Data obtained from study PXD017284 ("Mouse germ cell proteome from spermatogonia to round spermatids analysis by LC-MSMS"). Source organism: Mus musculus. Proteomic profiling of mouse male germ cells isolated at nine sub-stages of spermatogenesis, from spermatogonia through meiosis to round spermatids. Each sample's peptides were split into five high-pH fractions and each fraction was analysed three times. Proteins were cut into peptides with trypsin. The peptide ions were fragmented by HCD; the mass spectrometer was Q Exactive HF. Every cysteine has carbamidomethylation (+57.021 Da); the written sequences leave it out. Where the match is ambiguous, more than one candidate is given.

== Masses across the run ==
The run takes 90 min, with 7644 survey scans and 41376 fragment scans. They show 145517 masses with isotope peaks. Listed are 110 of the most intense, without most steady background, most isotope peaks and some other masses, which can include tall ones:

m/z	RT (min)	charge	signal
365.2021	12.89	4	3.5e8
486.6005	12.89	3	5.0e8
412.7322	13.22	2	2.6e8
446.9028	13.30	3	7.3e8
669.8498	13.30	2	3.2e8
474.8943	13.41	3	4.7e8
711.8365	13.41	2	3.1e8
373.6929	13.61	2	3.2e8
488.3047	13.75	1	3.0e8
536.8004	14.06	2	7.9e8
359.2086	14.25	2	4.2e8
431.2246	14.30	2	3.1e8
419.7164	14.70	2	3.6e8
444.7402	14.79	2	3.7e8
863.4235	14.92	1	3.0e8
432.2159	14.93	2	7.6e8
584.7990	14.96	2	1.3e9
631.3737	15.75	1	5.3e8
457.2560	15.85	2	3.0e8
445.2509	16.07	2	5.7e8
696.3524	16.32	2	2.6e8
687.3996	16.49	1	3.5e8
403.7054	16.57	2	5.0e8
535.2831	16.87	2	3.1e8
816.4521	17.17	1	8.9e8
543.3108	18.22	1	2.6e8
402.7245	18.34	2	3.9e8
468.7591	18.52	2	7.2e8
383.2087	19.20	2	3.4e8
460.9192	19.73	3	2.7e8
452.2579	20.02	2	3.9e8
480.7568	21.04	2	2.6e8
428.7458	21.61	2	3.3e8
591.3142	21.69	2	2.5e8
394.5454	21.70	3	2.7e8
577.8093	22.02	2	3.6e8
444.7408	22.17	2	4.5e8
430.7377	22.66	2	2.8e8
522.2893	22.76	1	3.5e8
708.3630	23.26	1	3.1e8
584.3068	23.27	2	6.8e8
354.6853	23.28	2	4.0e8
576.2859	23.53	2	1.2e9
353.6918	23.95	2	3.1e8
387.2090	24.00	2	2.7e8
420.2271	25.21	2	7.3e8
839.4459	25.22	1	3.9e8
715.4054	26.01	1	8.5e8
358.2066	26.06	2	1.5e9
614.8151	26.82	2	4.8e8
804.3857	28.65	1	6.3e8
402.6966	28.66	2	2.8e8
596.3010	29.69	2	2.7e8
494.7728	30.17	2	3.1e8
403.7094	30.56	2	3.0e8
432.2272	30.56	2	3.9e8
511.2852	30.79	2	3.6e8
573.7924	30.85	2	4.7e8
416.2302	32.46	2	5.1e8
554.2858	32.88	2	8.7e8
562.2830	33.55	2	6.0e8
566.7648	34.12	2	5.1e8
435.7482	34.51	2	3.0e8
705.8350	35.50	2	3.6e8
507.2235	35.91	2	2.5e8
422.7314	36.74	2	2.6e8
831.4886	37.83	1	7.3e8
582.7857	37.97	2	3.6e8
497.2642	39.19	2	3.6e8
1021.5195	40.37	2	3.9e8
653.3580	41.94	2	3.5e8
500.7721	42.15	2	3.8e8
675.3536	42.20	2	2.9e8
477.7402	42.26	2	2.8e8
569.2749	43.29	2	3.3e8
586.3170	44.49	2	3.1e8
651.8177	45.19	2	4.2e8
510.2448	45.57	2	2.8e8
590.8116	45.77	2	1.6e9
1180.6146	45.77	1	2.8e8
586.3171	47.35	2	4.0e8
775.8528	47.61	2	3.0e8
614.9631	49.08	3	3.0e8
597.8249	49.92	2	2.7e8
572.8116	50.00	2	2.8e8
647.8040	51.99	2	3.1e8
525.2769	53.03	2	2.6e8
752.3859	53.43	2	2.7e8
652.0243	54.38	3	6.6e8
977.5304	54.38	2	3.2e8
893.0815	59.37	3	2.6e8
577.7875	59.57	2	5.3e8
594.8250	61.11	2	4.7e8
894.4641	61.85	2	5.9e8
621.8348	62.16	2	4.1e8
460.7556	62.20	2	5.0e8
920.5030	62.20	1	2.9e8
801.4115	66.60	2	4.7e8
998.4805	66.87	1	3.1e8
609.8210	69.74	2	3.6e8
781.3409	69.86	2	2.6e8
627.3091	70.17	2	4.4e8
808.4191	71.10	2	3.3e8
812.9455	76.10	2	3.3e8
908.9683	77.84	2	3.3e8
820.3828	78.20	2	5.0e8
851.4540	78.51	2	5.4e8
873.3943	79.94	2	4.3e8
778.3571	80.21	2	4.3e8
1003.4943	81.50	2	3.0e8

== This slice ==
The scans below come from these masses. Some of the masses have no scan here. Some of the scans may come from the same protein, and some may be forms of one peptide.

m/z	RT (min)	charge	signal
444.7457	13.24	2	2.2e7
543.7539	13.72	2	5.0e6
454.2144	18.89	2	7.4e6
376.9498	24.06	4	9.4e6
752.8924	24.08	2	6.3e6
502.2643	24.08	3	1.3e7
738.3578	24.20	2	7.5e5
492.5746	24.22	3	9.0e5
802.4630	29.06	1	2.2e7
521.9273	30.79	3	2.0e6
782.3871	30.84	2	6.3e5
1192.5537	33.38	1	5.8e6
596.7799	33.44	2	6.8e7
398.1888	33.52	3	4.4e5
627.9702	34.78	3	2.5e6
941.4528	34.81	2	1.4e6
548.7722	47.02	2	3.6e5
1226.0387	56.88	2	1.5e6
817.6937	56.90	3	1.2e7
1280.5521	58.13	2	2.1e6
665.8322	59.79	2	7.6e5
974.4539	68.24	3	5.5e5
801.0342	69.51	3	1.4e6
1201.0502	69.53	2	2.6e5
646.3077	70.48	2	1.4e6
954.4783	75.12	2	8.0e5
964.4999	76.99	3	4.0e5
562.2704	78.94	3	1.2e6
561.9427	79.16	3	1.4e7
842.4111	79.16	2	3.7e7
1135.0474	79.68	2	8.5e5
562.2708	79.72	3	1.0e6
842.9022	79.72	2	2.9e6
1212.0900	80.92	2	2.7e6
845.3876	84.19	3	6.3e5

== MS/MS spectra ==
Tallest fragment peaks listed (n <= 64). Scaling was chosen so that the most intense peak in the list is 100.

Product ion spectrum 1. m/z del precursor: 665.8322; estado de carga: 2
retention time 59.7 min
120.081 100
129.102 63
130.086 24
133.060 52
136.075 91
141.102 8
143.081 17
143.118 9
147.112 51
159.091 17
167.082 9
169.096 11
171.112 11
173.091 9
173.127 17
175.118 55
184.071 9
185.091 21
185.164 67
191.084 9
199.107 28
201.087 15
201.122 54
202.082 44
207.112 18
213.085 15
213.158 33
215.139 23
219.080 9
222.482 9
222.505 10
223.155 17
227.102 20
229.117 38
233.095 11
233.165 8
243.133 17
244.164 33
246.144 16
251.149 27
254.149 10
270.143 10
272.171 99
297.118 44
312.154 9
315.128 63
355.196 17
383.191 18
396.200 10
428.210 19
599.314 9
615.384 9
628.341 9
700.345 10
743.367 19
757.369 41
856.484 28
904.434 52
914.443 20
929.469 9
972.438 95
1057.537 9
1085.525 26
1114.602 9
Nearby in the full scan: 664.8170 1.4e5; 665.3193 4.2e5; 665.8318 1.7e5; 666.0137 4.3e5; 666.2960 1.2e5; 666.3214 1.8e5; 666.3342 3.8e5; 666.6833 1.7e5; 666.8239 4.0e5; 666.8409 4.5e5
ID: HLYTLDGGDIIN - secure
From: Small ribosomal subunit protein RACK1 (Rack1, P68040)
Peaks accounted for: [(972.44, "b9"), (136.08, "Y immonium"), (133.06, "y1"), (229.12, "y2-17"), (251.15, "b2"), (1085.53, "b10"), (743.37, "b6"), (223.16, "a2"), (246.14, "y2"), (396.20, "b3-18"), (628.34, "b5")]

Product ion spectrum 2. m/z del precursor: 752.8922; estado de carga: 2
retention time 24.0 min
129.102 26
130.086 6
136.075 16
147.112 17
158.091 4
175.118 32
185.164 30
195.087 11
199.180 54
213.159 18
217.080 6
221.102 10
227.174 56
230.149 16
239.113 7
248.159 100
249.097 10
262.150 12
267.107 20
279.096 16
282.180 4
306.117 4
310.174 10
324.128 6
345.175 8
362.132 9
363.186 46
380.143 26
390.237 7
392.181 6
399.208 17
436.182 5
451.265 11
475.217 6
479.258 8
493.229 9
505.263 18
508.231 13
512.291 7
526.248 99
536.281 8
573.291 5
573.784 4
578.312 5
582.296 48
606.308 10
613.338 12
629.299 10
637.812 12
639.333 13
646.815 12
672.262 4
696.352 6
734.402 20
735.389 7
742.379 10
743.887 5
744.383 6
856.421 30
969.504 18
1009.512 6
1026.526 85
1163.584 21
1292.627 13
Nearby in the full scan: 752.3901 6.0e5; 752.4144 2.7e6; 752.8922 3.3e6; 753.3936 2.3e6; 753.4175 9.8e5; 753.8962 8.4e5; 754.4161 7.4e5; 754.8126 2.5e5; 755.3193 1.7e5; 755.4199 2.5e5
ID: LVEHGLNETIHSR - secure
From: Nuclear pore complex protein Nup54 (Nup54, Q8BTS4)
Peaks accounted for: [(1026.53, "y9"), (582.30, "y10^2"), (175.12, "y1"), (185.16, "a2"), (856.42, "y7"), (1163.58, "y10"), (267.11, "internal EH"), (969.50, "y8"), (213.16, "b2"), (399.21, "y3"), (1292.63, "y11"), (646.82, "y11^2"), (637.81, "y11-18^2"), (613.34, "y5"), (262.15, "y2"), (451.27, "a4"), (195.09, "internal HG"), (249.10, "internal EH-18"), (742.38, "y6"), (536.28, "b5"), (479.26, "b4"), (239.11, "internal EH-28"), (512.29, "y4"), (744.38, "precursor-17^2"), (324.13, "internal EHG"), (696.35, "y12^2"), (743.89, "precursor-18^2"), (573.29, "y10-18^2"), (306.12, "internal EHG-18"), (573.78, "y10-17^2"), (158.09, "y1-17")]

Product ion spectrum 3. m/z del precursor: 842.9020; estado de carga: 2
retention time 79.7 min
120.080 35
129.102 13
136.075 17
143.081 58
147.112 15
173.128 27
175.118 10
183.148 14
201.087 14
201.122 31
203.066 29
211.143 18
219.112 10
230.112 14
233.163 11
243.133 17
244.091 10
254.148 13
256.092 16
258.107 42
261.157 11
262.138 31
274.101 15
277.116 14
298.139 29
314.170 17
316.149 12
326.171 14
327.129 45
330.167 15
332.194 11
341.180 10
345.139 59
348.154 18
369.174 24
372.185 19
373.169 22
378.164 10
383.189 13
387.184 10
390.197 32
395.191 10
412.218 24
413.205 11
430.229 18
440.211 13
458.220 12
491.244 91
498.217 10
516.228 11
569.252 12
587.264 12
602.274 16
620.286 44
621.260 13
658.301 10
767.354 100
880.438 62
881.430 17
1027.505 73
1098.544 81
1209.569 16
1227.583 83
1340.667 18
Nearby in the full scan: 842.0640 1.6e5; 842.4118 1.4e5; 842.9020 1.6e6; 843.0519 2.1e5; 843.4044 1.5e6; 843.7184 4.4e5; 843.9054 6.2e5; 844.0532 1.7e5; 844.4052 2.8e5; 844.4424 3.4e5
ID: AAN[Deamidated]SLEAFIFETQDK - secure
From: Hypoxia up-regulated protein 1 (Hyou1, Q9JKR6)
Peaks accounted for: [(767.35, "y6"), (491.24, "y4"), (1227.58, "y10"), (1098.54, "y9"), (1027.51, "y8"), (880.44, "y7"), (345.14, "b4"), (143.08, "b2"), (327.13, "b4-18"), (620.29, "y5"), (258.11, "b3"), (120.08, "F immonium"), (390.20, "y3"), (201.12, "internal SL"), (262.14, "y2"), (203.07, "internal N[Deamidated]S"), (298.14, "internal N[Deamidated]SL-18"), (173.13, "internal SL-28"), (373.17, "y3-17"), (372.19, "y3-18"), (430.23, "a5"), (1340.67, "y11"), (348.15, "internal EAF"), (243.13, "internal LE"), (314.17, "internal LEA"), (1209.57, "y10-18"), (256.09, "internal AN[Deamidated]S-18"), (602.27, "y5-18"), (274.10, "internal AN[Deamidated]S"), (330.17, "internal SLE"), (147.11, "y1"), (277.12, "internal FE"), (230.11, "a3"), (201.09, "internal EA"), (440.21, "b5-18"), (129.10, "y1-18"), (587.26, "b6"), (569.25, "b6-18"), (316.15, "internal N[Deamidated]SL"), (458.22, "b5"), (233.16, "internal FI-28"), (332.19, "internal AFI"), (261.16, "internal FI"), (387.18, "internal AN[Deamidated]SL"), (658.30, "b7"), (219.11, "internal AF"), (244.09, "internal QD"), (378.16, "internal FET")]

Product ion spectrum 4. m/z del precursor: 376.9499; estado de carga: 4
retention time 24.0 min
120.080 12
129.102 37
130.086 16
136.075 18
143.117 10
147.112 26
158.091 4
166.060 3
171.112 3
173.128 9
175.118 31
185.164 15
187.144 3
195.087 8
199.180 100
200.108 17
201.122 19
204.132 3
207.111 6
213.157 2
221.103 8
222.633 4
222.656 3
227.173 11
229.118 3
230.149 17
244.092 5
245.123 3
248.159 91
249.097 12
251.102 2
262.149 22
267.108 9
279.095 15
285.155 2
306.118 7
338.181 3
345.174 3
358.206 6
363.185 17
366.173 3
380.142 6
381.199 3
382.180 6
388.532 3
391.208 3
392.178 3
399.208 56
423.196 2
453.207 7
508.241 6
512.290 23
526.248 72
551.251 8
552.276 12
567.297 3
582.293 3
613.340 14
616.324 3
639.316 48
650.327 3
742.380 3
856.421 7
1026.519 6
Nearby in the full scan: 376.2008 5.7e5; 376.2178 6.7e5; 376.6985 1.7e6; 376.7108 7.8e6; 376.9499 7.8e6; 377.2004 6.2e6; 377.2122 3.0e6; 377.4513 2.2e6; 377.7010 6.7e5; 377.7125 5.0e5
The same neutral mass as scan 2, in a different charge state and at about the same time. Recurring here: that scan's y2, y3, y4, y5, y6, y7, y9 and y10^2.
ID: LVEHGLNETIHSR - secure
From: Nuclear pore complex protein Nup54 (Nup54, Q8BTS4)
Peaks accounted for: [(399.21, "y3"), (175.12, "y1"), (512.29, "y4"), (262.15, "y2"), (363.19, "y6-17^2"), (200.11, "y3^2"), (185.16, "a2"), (613.34, "y5"), (856.42, "y7"), (382.18, "y3-17"), (1026.52, "y9"), (158.09, "y1-17"), (366.17, "internal VEH"), (388.53, "y10^3"), (742.38, "y6"), (582.29, "y10^2"), (245.12, "y2-17"), (381.20, "y3-18"), (338.18, "internal IHS"), (285.16, "internal GLN"), (423.20, "internal VEHG"), (213.16, "b2")]

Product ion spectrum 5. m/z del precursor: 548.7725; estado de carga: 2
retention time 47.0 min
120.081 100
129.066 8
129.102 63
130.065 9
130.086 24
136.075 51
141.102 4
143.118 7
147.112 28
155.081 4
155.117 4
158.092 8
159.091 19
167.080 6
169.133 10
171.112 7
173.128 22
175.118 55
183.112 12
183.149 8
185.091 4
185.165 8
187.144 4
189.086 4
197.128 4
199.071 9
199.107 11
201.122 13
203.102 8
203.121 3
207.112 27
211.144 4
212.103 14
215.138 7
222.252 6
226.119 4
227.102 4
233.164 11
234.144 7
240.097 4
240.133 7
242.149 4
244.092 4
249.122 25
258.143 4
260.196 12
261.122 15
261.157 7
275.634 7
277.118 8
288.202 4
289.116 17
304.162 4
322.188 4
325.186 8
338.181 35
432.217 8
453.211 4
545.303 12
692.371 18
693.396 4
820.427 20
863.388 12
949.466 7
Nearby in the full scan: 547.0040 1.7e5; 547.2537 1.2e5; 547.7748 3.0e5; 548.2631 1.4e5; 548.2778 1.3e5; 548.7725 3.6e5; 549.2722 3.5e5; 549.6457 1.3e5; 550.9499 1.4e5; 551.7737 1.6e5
ID: FEQFLQER - secure
From: Large ribosomal subunit protein eL22 (Rpl22, P67984)
Peaks accounted for: [(120.08, "F immonium"), (175.12, "y1"), (338.18, "y5-17^2"), (249.12, "a2"), (820.43, "y6"), (692.37, "y5"), (545.30, "y4"), (158.09, "y1-17"), (432.22, "y3"), (277.12, "b2"), (949.47, "y7"), (304.16, "y2")]

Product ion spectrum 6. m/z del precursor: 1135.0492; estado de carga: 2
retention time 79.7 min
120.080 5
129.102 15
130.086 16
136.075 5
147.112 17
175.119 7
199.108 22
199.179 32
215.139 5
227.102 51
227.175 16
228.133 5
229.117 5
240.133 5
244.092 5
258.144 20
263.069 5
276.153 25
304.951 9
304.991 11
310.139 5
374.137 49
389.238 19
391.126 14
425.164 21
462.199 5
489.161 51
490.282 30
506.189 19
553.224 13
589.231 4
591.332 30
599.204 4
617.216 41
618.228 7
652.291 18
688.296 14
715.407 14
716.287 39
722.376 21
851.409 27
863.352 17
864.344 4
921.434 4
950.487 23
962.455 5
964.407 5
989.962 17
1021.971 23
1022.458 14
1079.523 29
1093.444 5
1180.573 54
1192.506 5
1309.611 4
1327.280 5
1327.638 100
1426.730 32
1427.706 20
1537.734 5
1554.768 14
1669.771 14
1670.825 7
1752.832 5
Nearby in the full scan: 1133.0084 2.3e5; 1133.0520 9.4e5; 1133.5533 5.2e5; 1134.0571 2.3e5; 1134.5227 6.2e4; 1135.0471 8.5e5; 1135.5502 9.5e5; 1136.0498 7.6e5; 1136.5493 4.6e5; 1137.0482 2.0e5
ID: LIPEM[Oxidation]DQVFTEVEMTTLEK - secure
From: Hypoxia up-regulated protein 1 (Hyou1, Q9JKR6)
Peaks accounted for: [(1327.64, "y11"), (1180.57, "y10"), (489.16, "internal PEM[Oxidation]D"), (227.10, "internal PE"), (374.14, "internal PEM[Oxidation]"), (716.29, "internal PEM[Oxidation]DQV"), (1426.73, "y12"), (199.18, "a2"), (591.33, "y5"), (490.28, "y4"), (1079.52, "y9"), (851.41, "y7"), (276.15, "y2"), (950.49, "y8"), (1021.97, "y17^2"), (199.11, "internal PE-28"), (722.38, "y6"), (258.14, "y2-18"), (389.24, "y3"), (989.96, "y17-64^2"), (147.11, "y1"), (130.09, "y1-17"), (227.18, "b2"), (129.10, "y1-18"), (391.13, "internal M[Oxidation]DQ"), (1554.77, "y13"), (1669.77, "y14"), (244.09, "internal DQ"), (120.08, "F immonium"), (263.07, "internal M[Oxidation]D"), (1752.83, "y15-64"), (1537.73, "y13-17"), (215.14, "internal TL"), (229.12, "internal EV"), (228.13, "internal QV"), (1309.61, "y11-18")]

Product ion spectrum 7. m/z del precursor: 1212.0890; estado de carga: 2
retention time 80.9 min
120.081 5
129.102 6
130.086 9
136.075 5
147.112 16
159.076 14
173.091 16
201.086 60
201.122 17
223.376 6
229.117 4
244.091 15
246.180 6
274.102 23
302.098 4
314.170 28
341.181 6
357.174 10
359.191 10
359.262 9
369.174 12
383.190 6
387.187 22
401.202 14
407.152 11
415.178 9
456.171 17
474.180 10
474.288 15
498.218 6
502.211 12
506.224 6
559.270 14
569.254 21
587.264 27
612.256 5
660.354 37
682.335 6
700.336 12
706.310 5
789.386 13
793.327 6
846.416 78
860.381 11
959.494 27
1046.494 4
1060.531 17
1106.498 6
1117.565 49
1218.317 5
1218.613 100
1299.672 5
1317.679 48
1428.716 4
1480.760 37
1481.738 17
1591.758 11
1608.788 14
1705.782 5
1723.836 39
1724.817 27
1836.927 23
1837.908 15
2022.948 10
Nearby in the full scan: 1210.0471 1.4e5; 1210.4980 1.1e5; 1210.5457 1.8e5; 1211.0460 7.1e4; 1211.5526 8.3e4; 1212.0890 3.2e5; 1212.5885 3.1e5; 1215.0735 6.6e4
ID: AEISN[Deamidated]AIDQYVTGTIGEGEDLVK - secure
From: Bifunctional purine biosynthesis protein ATIC (Atic, Q9CWJ9)
Peaks accounted for: [(1218.61, "y12"), (846.42, "y8"), (201.09, "b2"), (1117.57, "y11"), (1317.68, "y13"), (1723.84, "y16"), (660.35, "y6"), (1480.76, "y14"), (314.17, "b3"), (587.26, "b6"), (959.49, "y9"), (274.10, "internal SN[Deamidated]A"), (1836.93, "y17"), (387.19, "internal ISN[Deamidated]A"), (569.25, "b6-18"), (1060.53, "y10"), (201.12, "internal IS"), (147.11, "y1"), (173.09, "a2"), (244.09, "internal DQ"), (474.29, "y4"), (401.20, "b4"), (159.08, "internal TG"), (559.27, "a6"), (1608.79, "y15"), (789.39, "y7"), (700.34, "b7"), (1591.76, "y15-17"), (407.15, "internal DQY"), (2022.95, "y19"), (357.17, "internal IDQ"), (359.19, "internal VTGT"), (359.26, "y3"), (130.09, "y1-17"), (415.18, "internal N[Deamidated]AID"), (682.34, "b7-18"), (129.10, "y1-18"), (498.22, "b5-18"), (383.19, "b4-18"), (1106.50, "b10"), (246.18, "y2"), (506.22, "internal DQYV"), (1299.67, "y13-18"), (136.08, "Y immonium"), (229.12, "internal ID"), (302.10, "internal GED"), (1046.49, "y20-18^2")]

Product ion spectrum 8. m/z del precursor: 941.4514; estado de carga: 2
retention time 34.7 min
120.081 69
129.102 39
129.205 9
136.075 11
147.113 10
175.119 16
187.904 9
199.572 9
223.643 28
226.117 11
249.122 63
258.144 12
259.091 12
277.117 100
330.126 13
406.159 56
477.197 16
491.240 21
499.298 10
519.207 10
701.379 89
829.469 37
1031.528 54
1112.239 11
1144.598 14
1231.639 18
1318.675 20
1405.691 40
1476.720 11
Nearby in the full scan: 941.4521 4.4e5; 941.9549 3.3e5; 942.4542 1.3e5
ID: FEEASSSLSDKPLSQEK - secure
From: Testis expressed gene 16 (Tex16, F6Z198)
Peaks accounted for: [(277.12, "b2"), (701.38, "y6"), (120.08, "F immonium"), (249.12, "a2"), (406.16, "b3"), (1031.53, "y9"), (1405.69, "y13"), (129.10, "y1-18"), (829.47, "y7"), (491.24, "y4"), (1318.68, "y12"), (1231.64, "y11"), (477.20, "b4"), (1144.60, "y10"), (330.13, "internal EEA"), (259.09, "internal EE"), (258.14, "y2-18"), (1476.72, "y14"), (147.11, "y1")]

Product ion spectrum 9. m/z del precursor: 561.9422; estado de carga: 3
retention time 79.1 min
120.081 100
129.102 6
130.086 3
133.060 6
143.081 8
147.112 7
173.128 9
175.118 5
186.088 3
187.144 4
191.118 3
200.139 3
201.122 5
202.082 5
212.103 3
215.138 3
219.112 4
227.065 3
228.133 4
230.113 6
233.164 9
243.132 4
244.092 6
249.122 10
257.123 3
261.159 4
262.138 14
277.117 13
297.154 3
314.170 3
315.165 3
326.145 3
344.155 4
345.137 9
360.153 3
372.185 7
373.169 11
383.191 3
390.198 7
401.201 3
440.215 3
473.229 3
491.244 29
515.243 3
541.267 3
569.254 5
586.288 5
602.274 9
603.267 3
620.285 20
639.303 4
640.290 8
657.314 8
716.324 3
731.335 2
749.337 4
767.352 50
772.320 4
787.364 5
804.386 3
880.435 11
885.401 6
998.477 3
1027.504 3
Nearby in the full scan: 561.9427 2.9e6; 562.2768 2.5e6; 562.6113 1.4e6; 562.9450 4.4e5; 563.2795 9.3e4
Against scan 3, this peptide measures about 0.98 Da lighter. Recurring here: that scan's y1, y2, y3, y4, y5, y6, y7 and y8. Shifted by that mass: scan 3's b3 to 257.12, b4 to 344.16, b7 to 657.31.
ID: AANSLEAFIFETQDK - secure
From: Hypoxia up-regulated protein 1 (Hyou1, Q9JKR6)
Peaks accounted for: [(120.08, "F immonium"), (767.35, "y6"), (491.24, "y4"), (620.29, "y5"), (262.14, "y2"), (277.12, "internal FE"), (880.44, "y7"), (373.17, "y3-17"), (249.12, "internal FE-28"), (233.16, "internal FI-28"), (602.27, "y5-18"), (173.13, "internal SL-28"), (345.14, "internal TQD"), (143.08, "b2"), (640.29, "b7-17"), (657.31, "b7"), (372.19, "y3-18"), (390.20, "y3"), (147.11, "y1"), (129.10, "y1-18"), (230.11, "internal TQ"), (244.09, "internal QD"), (569.25, "b6-17"), (201.12, "internal SL"), (202.08, "internal NS"), (787.36, "b8-17"), (344.16, "b4"), (261.16, "internal FI"), (243.13, "internal LE"), (749.34, "y6-18"), (639.30, "b7-18"), (219.11, "internal AF"), (1027.50, "y8"), (215.14, "internal LE-28"), (297.15, "internal NSL-18"), (804.39, "b8"), (130.09, "y1-17"), (326.15, "b4-18"), (212.10, "internal TQ-18"), (186.09, "internal AN"), (315.17, "internal NSL"), (257.12, "b3"), (191.12, "internal AF-28"), (314.17, "internal LEA"), (401.20, "internal SLEA"), (440.22, "b5-17"), (473.23, "y4-18"), (541.27, "y9-17^2")]

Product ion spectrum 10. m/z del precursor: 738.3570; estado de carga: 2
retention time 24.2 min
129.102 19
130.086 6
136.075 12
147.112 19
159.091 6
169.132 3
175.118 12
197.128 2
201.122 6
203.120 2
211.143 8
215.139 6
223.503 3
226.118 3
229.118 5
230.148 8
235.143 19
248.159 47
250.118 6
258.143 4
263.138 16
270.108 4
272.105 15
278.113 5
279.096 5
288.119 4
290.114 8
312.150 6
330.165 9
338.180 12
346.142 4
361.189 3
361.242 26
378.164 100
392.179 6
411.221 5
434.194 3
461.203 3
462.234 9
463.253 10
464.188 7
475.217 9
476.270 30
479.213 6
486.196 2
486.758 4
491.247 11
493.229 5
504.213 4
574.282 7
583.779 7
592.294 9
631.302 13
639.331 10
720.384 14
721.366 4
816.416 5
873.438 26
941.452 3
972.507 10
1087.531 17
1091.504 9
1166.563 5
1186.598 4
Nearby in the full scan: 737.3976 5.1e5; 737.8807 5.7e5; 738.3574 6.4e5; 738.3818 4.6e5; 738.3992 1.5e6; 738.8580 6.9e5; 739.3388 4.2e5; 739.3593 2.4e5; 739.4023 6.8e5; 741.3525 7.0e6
ID: ASMVDVGGKPETER - secure
From: Molybdenum cofactor biosynthesis protein 1 (Mocs1, Q5RKZ7)
Peaks accounted for: [(873.44, "y8"), (1087.53, "y10"), (272.11, "b3-18"), (631.30, "y5"), (175.12, "y1"), (972.51, "y9"), (290.11, "b3"), (816.42, "y7"), (486.76, "y9^2"), (1186.60, "y11"), (504.21, "b5"), (486.20, "b5-18")]

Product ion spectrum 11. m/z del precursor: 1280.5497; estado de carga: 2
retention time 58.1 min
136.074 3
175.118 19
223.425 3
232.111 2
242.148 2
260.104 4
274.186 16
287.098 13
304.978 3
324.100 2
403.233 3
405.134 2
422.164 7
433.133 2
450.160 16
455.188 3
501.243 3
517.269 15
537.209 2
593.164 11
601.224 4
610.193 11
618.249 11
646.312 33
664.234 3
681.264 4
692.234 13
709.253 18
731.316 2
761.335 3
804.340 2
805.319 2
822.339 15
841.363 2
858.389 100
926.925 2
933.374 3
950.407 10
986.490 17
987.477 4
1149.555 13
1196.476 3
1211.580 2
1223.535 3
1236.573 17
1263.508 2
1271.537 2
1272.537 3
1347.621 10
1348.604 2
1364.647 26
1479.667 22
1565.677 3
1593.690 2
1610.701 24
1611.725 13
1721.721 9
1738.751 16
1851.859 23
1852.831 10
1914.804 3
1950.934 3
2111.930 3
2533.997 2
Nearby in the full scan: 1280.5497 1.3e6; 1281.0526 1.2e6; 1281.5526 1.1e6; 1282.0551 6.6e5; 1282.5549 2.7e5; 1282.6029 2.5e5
ID: NGN[Deamidated]YCVLQMDQSYKPDENEVR - favoured or N[Deamidated]GNYCVLQMDQSYKPDENEVR - outside chance
The doubt is over which residue is modified.
From: Bifunctional purine biosynthesis protein ATIC (Atic, Q9CWJ9)
Peaks accounted for (best match): [(858.39, "y7"), (646.31, "y5"), (1364.65, "y11"), (1610.70, "y13"), (1851.86, "y15"), (1479.67, "y12"), (175.12, "y1"), (709.25, "b6"), (986.49, "y8"), (1236.57, "y10"), (450.16, "b4"), (274.19, "y2"), (1738.75, "y14"), (517.27, "y4"), (822.34, "b7"), (287.10, "b3"), (692.23, "b6-17"), (1149.56, "y9"), (610.19, "b5"), (593.16, "b5-17"), (1347.62, "y11-17"), (950.41, "b8"), (1721.72, "y14-17"), (422.16, "a4"), (260.10, "internal CV"), (681.26, "a6"), (1223.54, "y20^2"), (1950.93, "y16"), (136.07, "Y immonium"), (1914.80, "b16"), (761.34, "y6"), (933.37, "b8-17"), (403.23, "y3"), (1196.48, "b10"), (805.32, "b7-17"), (1271.54, "precursor-18^2"), (433.13, "b4-17"), (324.10, "internal YC"), (1593.69, "y13-17"), (242.15, "internal LQ"), (232.11, "internal CV-28"), (804.34, "b7-18"), (841.36, "y7-17")]

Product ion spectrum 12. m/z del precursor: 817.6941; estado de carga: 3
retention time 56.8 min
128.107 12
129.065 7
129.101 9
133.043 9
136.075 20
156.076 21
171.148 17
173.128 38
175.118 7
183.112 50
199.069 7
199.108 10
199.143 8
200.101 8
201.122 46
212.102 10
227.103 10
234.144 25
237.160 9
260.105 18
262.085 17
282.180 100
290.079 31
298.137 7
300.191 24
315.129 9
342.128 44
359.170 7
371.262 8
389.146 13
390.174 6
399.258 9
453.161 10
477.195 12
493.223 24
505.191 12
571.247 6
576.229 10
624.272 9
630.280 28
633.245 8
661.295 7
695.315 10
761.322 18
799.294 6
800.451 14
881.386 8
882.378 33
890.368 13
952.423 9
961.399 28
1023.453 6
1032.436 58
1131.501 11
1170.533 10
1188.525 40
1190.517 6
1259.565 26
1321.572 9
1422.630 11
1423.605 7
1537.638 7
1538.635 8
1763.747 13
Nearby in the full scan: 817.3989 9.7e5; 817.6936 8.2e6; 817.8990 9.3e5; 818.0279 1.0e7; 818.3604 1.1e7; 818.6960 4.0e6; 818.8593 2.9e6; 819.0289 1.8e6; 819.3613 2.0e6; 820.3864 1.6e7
ID: VTVVCEPEDYAGVAAEMHGSDSK - secure
From: Bifunctional purine biosynthesis protein ATIC (Atic, Q9CWJ9)
Peaks accounted for: [(282.18, "b3-18"), (1032.44, "y10"), (183.11, "b2-18"), (201.12, "b2"), (342.13, "internal PED"), (1188.53, "y12"), (173.13, "a2"), (882.38, "y17^2"), (290.08, "internal CE"), (961.40, "y9"), (630.28, "y6"), (1259.57, "y13"), (234.14, "y2"), (300.19, "b3"), (493.22, "y5"), (136.08, "Y immonium"), (761.32, "y7"), (260.11, "internal VC"), (262.09, "internal CE-28"), (171.15, "internal VV-28"), (1763.75, "y17"), (389.15, "internal VCE"), (890.37, "y8"), (505.19, "internal PEDY"), (1131.50, "y11"), (1422.63, "y14"), (227.10, "internal EP"), (576.23, "internal PEDYA"), (199.11, "internal EP-28"), (129.10, "y1-18"), (133.04, "C(cam) immonium"), (399.26, "b4"), (371.26, "a4"), (199.14, "internal VV"), (1538.64, "y15 isotope"), (633.25, "internal PEDYAG"), (1537.64, "y15"), (129.07, "internal AG")]

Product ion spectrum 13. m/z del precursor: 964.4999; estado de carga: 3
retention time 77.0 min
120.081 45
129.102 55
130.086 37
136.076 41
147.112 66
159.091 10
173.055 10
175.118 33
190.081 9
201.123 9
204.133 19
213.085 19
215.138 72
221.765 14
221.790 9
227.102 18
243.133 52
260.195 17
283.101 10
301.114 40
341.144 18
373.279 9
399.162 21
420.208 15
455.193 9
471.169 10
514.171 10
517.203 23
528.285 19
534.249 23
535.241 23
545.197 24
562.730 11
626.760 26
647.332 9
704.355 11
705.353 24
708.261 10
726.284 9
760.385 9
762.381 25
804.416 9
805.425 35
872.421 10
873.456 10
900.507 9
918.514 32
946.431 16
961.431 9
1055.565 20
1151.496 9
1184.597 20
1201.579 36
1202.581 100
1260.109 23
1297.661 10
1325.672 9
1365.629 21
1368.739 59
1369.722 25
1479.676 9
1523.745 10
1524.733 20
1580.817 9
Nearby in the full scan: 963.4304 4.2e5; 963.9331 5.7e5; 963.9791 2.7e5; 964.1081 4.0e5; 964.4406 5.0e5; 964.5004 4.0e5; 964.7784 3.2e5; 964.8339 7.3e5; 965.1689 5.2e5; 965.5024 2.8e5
ID: EILAETIREELAPDQQHLSTEDLIK - probable
From: Centrosomal protein of 76 kDa (Cep76, Q0VEJ0)
Peaks accounted for: [(1202.58, "b21^2"), (215.14, "a2"), (147.11, "y1"), (1368.74, "b12"), (129.10, "y1-18"), (243.13, "b2"), (130.09, "y1-17"), (805.43, "y7"), (918.51, "y8"), (762.38, "y13^2"), (705.35, "y12-17^2"), (1260.11, "b22^2"), (1055.57, "b9"), (1184.60, "b10"), (528.29, "b9^2"), (213.09, "internal PD"), (341.14, "internal PDQ"), (260.20, "y2"), (1523.75, "y13"), (1580.82, "b14"), (900.51, "y8-18"), (647.33, "y11-18^2"), (201.12, "internal LS"), (373.28, "y3")]

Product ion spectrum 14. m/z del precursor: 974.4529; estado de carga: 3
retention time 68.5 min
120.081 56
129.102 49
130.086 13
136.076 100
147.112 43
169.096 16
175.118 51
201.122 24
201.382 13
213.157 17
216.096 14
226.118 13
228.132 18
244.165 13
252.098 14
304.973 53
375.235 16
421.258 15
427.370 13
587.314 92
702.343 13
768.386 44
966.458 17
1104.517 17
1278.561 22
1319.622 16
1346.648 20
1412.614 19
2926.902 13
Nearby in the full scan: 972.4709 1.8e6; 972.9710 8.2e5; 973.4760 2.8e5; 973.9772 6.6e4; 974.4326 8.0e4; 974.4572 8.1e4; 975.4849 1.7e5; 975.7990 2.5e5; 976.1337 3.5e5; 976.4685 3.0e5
ID: RLEEYGAFYVGASQASSDSSLDPDLSR with an M+1 precursor - probable
From: 2-(3-amino-3-carboxypropyl)histidine synthase subunit 2 (Dph2, Q9CR25)
Peaks accounted for: [(136.08, "Y immonium"), (587.31, "y5"), (120.08, "F immonium"), (175.12, "y1"), (201.12, "internal SL"), (228.13, "internal VGA"), (966.46, "b8"), (1104.52, "y10"), (375.24, "y3"), (216.10, "internal SQ"), (702.34, "y6")]

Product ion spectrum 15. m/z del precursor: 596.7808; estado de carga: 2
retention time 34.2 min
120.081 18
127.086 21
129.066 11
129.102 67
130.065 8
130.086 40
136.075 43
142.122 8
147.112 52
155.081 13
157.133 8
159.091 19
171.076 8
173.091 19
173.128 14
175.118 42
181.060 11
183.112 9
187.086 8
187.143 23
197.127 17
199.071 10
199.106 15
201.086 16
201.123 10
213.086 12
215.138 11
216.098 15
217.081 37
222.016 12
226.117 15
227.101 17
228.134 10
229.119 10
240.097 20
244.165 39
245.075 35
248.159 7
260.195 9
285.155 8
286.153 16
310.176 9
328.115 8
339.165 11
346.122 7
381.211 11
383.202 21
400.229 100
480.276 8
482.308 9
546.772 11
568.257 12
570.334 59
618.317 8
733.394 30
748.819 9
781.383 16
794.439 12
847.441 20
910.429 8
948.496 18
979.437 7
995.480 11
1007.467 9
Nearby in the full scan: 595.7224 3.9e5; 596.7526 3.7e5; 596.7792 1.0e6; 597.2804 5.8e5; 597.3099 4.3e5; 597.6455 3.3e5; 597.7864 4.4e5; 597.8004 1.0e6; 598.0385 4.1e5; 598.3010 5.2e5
ID: DETNYGIPQR - secure
From: Small ribosomal subunit protein RACK1 (Rack1, P68040)
Peaks accounted for: [(400.23, "y3"), (570.33, "y5"), (136.08, "Y immonium"), (175.12, "y1"), (217.08, "a2"), (245.08, "b2"), (733.39, "y6"), (383.20, "y3-17"), (847.44, "y7"), (948.50, "y8"), (286.15, "y2-17"), (328.12, "b3-18"), (346.12, "b3")]

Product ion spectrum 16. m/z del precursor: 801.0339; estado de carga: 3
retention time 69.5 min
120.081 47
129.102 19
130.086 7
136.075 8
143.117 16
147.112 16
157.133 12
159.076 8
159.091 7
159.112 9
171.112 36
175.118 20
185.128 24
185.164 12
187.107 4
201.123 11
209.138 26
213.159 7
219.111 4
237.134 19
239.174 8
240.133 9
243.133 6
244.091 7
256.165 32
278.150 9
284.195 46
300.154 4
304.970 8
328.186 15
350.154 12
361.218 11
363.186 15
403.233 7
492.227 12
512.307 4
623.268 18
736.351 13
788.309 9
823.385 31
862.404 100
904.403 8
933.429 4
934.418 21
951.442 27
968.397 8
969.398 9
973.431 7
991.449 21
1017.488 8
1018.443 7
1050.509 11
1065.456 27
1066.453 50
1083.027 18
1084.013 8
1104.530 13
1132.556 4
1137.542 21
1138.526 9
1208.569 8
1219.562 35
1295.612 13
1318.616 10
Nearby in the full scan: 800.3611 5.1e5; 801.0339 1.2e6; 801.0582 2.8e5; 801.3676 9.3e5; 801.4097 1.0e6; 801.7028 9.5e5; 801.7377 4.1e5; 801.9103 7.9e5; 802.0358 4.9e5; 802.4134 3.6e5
ID: QKEENFQMASASVQSLMESEK - secure
From: Testis expressed gene 16 (Tex16, F6Z198)
Peaks accounted for: [(120.08, "b2-18^2"), (823.39, "y7"), (951.44, "y8"), (934.42, "y8-17"), (1137.54, "y10"), (129.10, "y1-18"), (623.27, "y5"), (147.11, "y1"), (363.19, "y3"), (1295.61, "y12"), (736.35, "y6"), (492.23, "y4"), (1050.51, "y9"), (240.13, "b2-17"), (904.40, "b7"), (1208.57, "y11"), (130.09, "y1-17"), (933.43, "y8-18")]
Apparently also in the isolation window: AVLVDLEPGTMDSVR, charge 2, m/z 801.41; its peaks: b2 171.11, y1 175.12, b3 284.20, y3 361.22, y8 862.40, y9 991.45, y10 1104.53, y11 1219.56

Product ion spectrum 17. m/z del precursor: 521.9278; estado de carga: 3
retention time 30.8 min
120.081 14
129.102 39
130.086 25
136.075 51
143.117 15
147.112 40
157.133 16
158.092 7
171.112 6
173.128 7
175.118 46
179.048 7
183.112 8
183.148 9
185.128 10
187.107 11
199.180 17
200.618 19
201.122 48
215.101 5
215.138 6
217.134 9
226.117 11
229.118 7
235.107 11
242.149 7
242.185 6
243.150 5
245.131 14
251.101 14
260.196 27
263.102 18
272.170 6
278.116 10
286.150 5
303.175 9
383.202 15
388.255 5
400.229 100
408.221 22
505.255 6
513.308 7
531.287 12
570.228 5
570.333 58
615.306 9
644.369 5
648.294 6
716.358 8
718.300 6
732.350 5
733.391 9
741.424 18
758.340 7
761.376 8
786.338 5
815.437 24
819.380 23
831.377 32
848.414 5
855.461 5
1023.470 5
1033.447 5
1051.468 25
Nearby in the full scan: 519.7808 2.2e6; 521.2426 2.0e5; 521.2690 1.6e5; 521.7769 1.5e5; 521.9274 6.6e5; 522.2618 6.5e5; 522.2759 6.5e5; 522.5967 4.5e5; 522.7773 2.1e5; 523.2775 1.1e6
Against scan 15, this peptide measures about 371.21 Da heavier. Shared peaks include scan 15's y1, y3, y5 and y6.
ID: LTRDETN[Deamidated]YGIPQR - secure
From: Small ribosomal subunit protein RACK1 (Rack1, P68040)
Peaks accounted for: [(400.23, "y3"), (570.33, "y5"), (136.08, "Y immonium"), (175.12, "y1"), (831.38, "b7"), (1051.47, "b9"), (200.62, "y3^2"), (143.12, "internal GI-28"), (383.20, "y3-17"), (226.12, "internal PQ"), (733.39, "y6"), (615.31, "b5"), (303.18, "y2"), (716.36, "b6"), (158.09, "y1-17"), (513.31, "y4"), (215.14, "b2"), (171.11, "internal GI"), (1023.47, "a9"), (848.41, "y7"), (286.15, "y2-17"), (1033.45, "b9-18")]

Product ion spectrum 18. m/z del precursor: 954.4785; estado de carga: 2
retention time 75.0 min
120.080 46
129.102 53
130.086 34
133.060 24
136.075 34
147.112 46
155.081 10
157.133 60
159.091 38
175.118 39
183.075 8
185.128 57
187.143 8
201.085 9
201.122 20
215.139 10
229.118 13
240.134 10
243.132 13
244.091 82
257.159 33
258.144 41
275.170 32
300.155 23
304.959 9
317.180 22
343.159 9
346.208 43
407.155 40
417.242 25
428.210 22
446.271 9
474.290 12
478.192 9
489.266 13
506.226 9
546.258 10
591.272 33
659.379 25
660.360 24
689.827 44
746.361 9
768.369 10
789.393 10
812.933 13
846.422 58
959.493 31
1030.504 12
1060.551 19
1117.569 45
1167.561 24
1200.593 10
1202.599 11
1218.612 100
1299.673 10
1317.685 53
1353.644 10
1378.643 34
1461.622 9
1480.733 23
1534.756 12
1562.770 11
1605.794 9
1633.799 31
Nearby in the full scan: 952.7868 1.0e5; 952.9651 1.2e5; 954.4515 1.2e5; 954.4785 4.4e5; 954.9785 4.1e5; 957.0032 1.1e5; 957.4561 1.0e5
Relative to scan 7, this peptide measures about 515.22 Da lighter. Recurring here: scan 7's y7, y8, y9, y10, y11, y12, y13 and y14. Moved by the same mass: scan 7's b10 to 591.27 (b5 here).
ID: AIDQYVTGTIGEGEDLVK - secure
From: Bifunctional purine biosynthesis protein ATIC (Atic, Q9CWJ9)
Peaks accounted for: [(1218.61, "y12"), (244.09, "internal DQ"), (157.13, "a2"), (846.42, "y8"), (185.13, "b2"), (129.10, "y1-18"), (1317.69, "y13"), (147.11, "y1"), (1117.57, "y11"), (258.14, "internal VTG"), (407.16, "internal DQY"), (136.08, "Y immonium"), (130.09, "y1-17"), (591.27, "b5"), (959.49, "y9"), (660.36, "y6"), (300.16, "b3"), (1480.73, "y14"), (428.21, "b4"), (201.12, "internal VT"), (1060.55, "y10"), (229.12, "internal ID"), (474.29, "y4"), (215.14, "internal TI"), (789.39, "y7"), (240.13, "internal VTG-18"), (1200.59, "y12-18"), (1299.67, "y13-18"), (187.14, "internal TI-28")]

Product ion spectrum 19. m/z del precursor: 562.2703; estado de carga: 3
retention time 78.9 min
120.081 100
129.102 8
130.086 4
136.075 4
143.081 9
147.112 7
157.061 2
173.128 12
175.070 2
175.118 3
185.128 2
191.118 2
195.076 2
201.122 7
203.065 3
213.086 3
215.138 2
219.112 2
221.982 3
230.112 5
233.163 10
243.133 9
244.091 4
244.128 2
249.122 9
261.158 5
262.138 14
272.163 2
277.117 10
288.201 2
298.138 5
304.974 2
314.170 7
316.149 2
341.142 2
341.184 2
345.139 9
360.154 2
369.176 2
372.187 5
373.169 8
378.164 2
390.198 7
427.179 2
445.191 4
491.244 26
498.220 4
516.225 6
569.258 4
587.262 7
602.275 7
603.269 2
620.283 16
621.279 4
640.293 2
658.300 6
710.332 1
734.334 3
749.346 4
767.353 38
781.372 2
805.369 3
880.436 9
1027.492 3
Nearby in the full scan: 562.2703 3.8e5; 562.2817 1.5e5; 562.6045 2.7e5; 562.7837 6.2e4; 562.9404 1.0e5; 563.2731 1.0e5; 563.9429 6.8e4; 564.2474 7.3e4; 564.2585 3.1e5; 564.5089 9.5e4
Same neutral mass as scan 3, in a different charge state. The peaks in common include scan 3's b7, y1, y2, y3, y4, y5, y6 and y7.
ID: AAN[Deamidated]SLEAFIFETQDK - probable
From: Hypoxia up-regulated protein 1 (Hyou1, Q9JKR6)
Peaks accounted for: [(120.08, "F immonium"), (767.35, "y6"), (491.24, "y4"), (620.28, "y5"), (262.14, "y2"), (173.13, "internal SL-28"), (233.16, "internal FI-28"), (277.12, "internal FE"), (143.08, "b2"), (880.44, "y7"), (249.12, "internal FE-28"), (345.14, "b4"), (243.13, "internal LE"), (373.17, "y3-17"), (129.10, "y1-18"), (147.11, "y1"), (602.28, "y5-18"), (314.17, "internal LEA"), (390.20, "y3"), (201.12, "internal SL"), (587.26, "b6"), (658.30, "b7"), (230.11, "a3"), (261.16, "internal FI"), (372.19, "y3-18"), (298.14, "internal N[Deamidated]SL-18"), (569.26, "b6-18"), (130.09, "y1-17"), (749.35, "y6-18"), (445.19, "internal N[Deamidated]SLE"), (244.09, "internal QD"), (805.37, "b8"), (203.07, "internal N[Deamidated]S"), (175.07, "internal N[Deamidated]S-28"), (215.14, "internal LE-28"), (316.15, "internal N[Deamidated]SL"), (244.13, "y2-18"), (378.16, "internal FET"), (191.12, "internal AF-28"), (360.15, "internal FET-18"), (219.11, "internal AF"), (640.29, "b7-18")]

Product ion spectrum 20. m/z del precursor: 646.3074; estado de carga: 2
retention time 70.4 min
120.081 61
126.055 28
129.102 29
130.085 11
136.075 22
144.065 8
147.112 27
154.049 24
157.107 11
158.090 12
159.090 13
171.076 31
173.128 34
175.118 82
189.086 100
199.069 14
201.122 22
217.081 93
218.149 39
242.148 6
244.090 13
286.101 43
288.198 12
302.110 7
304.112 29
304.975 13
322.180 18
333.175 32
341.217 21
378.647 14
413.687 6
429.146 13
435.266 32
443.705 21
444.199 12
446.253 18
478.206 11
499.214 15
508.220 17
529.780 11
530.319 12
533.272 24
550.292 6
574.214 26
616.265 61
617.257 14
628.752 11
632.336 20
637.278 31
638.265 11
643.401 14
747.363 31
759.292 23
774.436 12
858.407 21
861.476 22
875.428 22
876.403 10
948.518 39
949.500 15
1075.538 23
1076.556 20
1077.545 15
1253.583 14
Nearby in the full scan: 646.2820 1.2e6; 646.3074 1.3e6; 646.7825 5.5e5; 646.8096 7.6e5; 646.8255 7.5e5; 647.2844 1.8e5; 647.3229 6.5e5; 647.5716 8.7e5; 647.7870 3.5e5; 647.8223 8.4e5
ID: SESLQDWLDAK - secure
From: Testis expressed gene 16 (Tex16, F6Z198)
Peaks accounted for: [(189.09, "a2"), (217.08, "b2"), (286.10, "b3-18"), (218.15, "y2"), (333.18, "y3"), (747.36, "y6"), (129.10, "y1-18"), (304.11, "b3"), (147.11, "y1"), (1075.54, "y9"), (875.43, "y7"), (201.12, "y2-17"), (632.34, "y5"), (199.07, "b2-18"), (159.09, "W immonium"), (130.09, "y1-17")]

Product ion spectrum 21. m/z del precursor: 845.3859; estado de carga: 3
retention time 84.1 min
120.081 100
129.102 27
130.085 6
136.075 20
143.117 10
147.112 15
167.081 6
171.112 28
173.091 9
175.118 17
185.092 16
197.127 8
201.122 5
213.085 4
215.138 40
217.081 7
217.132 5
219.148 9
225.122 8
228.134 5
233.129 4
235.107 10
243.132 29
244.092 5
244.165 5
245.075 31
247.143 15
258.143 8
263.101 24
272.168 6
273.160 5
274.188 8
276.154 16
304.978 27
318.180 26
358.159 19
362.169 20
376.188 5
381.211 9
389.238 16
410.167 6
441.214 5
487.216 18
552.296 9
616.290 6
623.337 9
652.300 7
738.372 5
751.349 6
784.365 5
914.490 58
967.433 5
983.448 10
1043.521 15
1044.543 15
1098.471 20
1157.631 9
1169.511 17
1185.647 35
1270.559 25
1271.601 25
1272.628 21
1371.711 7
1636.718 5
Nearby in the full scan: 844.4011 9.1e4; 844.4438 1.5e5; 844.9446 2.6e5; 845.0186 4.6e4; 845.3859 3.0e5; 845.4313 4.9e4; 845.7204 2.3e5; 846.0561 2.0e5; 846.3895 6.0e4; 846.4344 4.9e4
ID: ELFDFVTDPSITADNMDAYLEK - secure
From: Serine/threonine-protein kinase RIO1 (Riok1, Q922Q2)
Peaks accounted for: [(120.08, "F immonium"), (215.14, "a2"), (243.13, "b2"), (129.10, "y1-18"), (1270.56, "y11"), (1098.47, "y9"), (362.17, "internal DFV"), (136.08, "Y immonium"), (487.22, "b4-18"), (1169.51, "y10"), (389.24, "y3"), (276.15, "y2"), (147.11, "y1"), (983.45, "y8"), (552.30, "y4"), (623.34, "y5"), (258.14, "y2-18"), (225.12, "b2-18"), (652.30, "b5"), (410.17, "internal FDF"), (130.09, "y1-17"), (376.19, "internal LFD"), (967.43, "b8"), (784.37, "y14^2")]

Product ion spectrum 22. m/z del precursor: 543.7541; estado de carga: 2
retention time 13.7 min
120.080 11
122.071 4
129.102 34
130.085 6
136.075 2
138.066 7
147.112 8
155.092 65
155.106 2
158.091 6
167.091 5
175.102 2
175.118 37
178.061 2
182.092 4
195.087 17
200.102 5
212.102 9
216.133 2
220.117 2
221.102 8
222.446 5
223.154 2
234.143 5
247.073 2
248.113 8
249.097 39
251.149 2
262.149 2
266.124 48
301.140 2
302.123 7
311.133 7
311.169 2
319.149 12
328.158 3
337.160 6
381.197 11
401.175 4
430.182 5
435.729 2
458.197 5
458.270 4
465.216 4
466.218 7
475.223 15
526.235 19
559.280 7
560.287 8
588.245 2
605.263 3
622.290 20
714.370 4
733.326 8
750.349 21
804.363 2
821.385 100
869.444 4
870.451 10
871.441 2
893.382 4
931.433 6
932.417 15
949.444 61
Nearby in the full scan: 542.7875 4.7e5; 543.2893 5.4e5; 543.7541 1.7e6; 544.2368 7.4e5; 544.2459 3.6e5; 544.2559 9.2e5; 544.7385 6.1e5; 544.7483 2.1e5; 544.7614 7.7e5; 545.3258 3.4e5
ID: HQAQFGNER - secure
From: Testis expressed gene 16 (Tex16, F6Z198)
Peaks accounted for: [(821.39, "y7"), (949.44, "y8"), (266.12, "b2"), (249.10, "b2-17"), (175.12, "y1"), (750.35, "y6"), (622.29, "y5"), (932.42, "y8-17"), (475.22, "y4"), (319.15, "b3-18"), (120.08, "F immonium"), (248.11, "b2-18"), (733.33, "y6-17"), (466.22, "y8-18^2"), (337.16, "b3"), (931.43, "y8-18"), (158.09, "y1-17"), (200.10, "internal QA"), (458.20, "y4-17"), (401.18, "y3-17"), (465.22, "b4"), (605.26, "y5-17"), (328.16, "internal QAQ"), (804.36, "y7-17")]

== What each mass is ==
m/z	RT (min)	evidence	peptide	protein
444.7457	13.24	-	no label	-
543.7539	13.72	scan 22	HQAQFGNER	Tex16
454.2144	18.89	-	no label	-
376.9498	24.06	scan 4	LVEHGLNETIHSR	Nup54
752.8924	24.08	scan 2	LVEHGLNETIHSR	Nup54
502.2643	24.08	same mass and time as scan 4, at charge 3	LVEHGLNETIHSR	Nup54
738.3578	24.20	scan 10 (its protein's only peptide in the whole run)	ASMVDVGGKPETER	Mocs1 (rests on one peptide)
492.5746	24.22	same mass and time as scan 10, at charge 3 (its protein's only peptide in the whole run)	ASMVDVGGKPETER	Mocs1 (rests on one peptide)
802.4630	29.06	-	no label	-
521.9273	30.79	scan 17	LTRDETN[Deamidated]YGIPQR	Rack1
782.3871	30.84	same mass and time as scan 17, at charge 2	LTRDETN[Deamidated]YGIPQR	Rack1
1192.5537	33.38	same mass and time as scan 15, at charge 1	DETNYGIPQR	Rack1
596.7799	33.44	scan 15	DETNYGIPQR	Rack1
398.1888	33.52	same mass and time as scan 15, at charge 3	DETNYGIPQR	Rack1
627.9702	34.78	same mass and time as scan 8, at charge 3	FEEASSSLSDKPLSQEK	Tex16
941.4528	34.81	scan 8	FEEASSSLSDKPLSQEK	Tex16
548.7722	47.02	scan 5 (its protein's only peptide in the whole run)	FEQFLQER	Rpl22 (rests on one peptide)
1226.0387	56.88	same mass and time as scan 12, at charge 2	VTVVCEPEDYAGVAAEMHGSDSK	Atic
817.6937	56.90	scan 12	VTVVCEPEDYAGVAAEMHGSDSK	Atic
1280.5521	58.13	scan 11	NGN[Deamidated]YCVLQMDQSYKPDENEVR (site uncertain)	Atic
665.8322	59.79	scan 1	HLYTLDGGDIIN	Rack1
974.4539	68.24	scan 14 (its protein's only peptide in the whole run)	RLEEYGAFYVGASQASSDSSLDPDLSR with an M+1 precursor	Dph2 (rests on one peptide)
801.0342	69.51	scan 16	QKEENFQMASASVQSLMESEK	Tex16
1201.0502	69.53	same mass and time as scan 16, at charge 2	QKEENFQMASASVQSLMESEK	Tex16
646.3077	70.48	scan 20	SESLQDWLDAK	Tex16
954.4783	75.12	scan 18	AIDQYVTGTIGEGEDLVK	Atic
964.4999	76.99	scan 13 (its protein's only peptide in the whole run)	EILAETIREELAPDQQHLSTEDLIK	Cep76 (rests on one peptide)
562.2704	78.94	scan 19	AAN[Deamidated]SLEAFIFETQDK	Hyou1
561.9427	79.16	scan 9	AANSLEAFIFETQDK	Hyou1
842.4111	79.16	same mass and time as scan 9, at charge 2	AANSLEAFIFETQDK	Hyou1
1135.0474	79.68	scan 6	LIPEM[Oxidation]DQVFTEVEMTTLEK	Hyou1
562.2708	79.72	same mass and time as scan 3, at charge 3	AAN[Deamidated]SLEAFIFETQDK	Hyou1
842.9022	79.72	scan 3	AAN[Deamidated]SLEAFIFETQDK	Hyou1
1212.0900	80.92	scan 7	AEISN[Deamidated]AIDQYVTGTIGEGEDLVK	Atic
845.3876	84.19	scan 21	ELFDFVTDPSITADNMDAYLEK	Riok1

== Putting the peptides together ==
- Scans 1, 15 and 17: 3 peptides of Small ribosomal subunit protein RACK1 (Rack1, P68040). These scans cover residues 45-57 and 226-237 of its 317 residues.
- Scans 3, 6, 9 and 19: 2 peptides of Hypoxia up-regulated protein 1 (Hyou1, Q9JKR6). These scans cover residues 739-753 and 841-859 of its 999 residues.
- Scans 7, 11, 12 and 18: 4 peptides of Bifunctional purine biosynthesis protein ATIC (Atic, Q9CWJ9). These scans cover residues 142-164, 359-379 and 485-507 of its 592 residues.
- Scans 8, 16, 20 and 22: 4 peptides of Testis expressed gene 16 (Tex16, F6Z198). These scans cover residues 281-301, 442-452, 507-515 and 626-642 of its 1435 residues.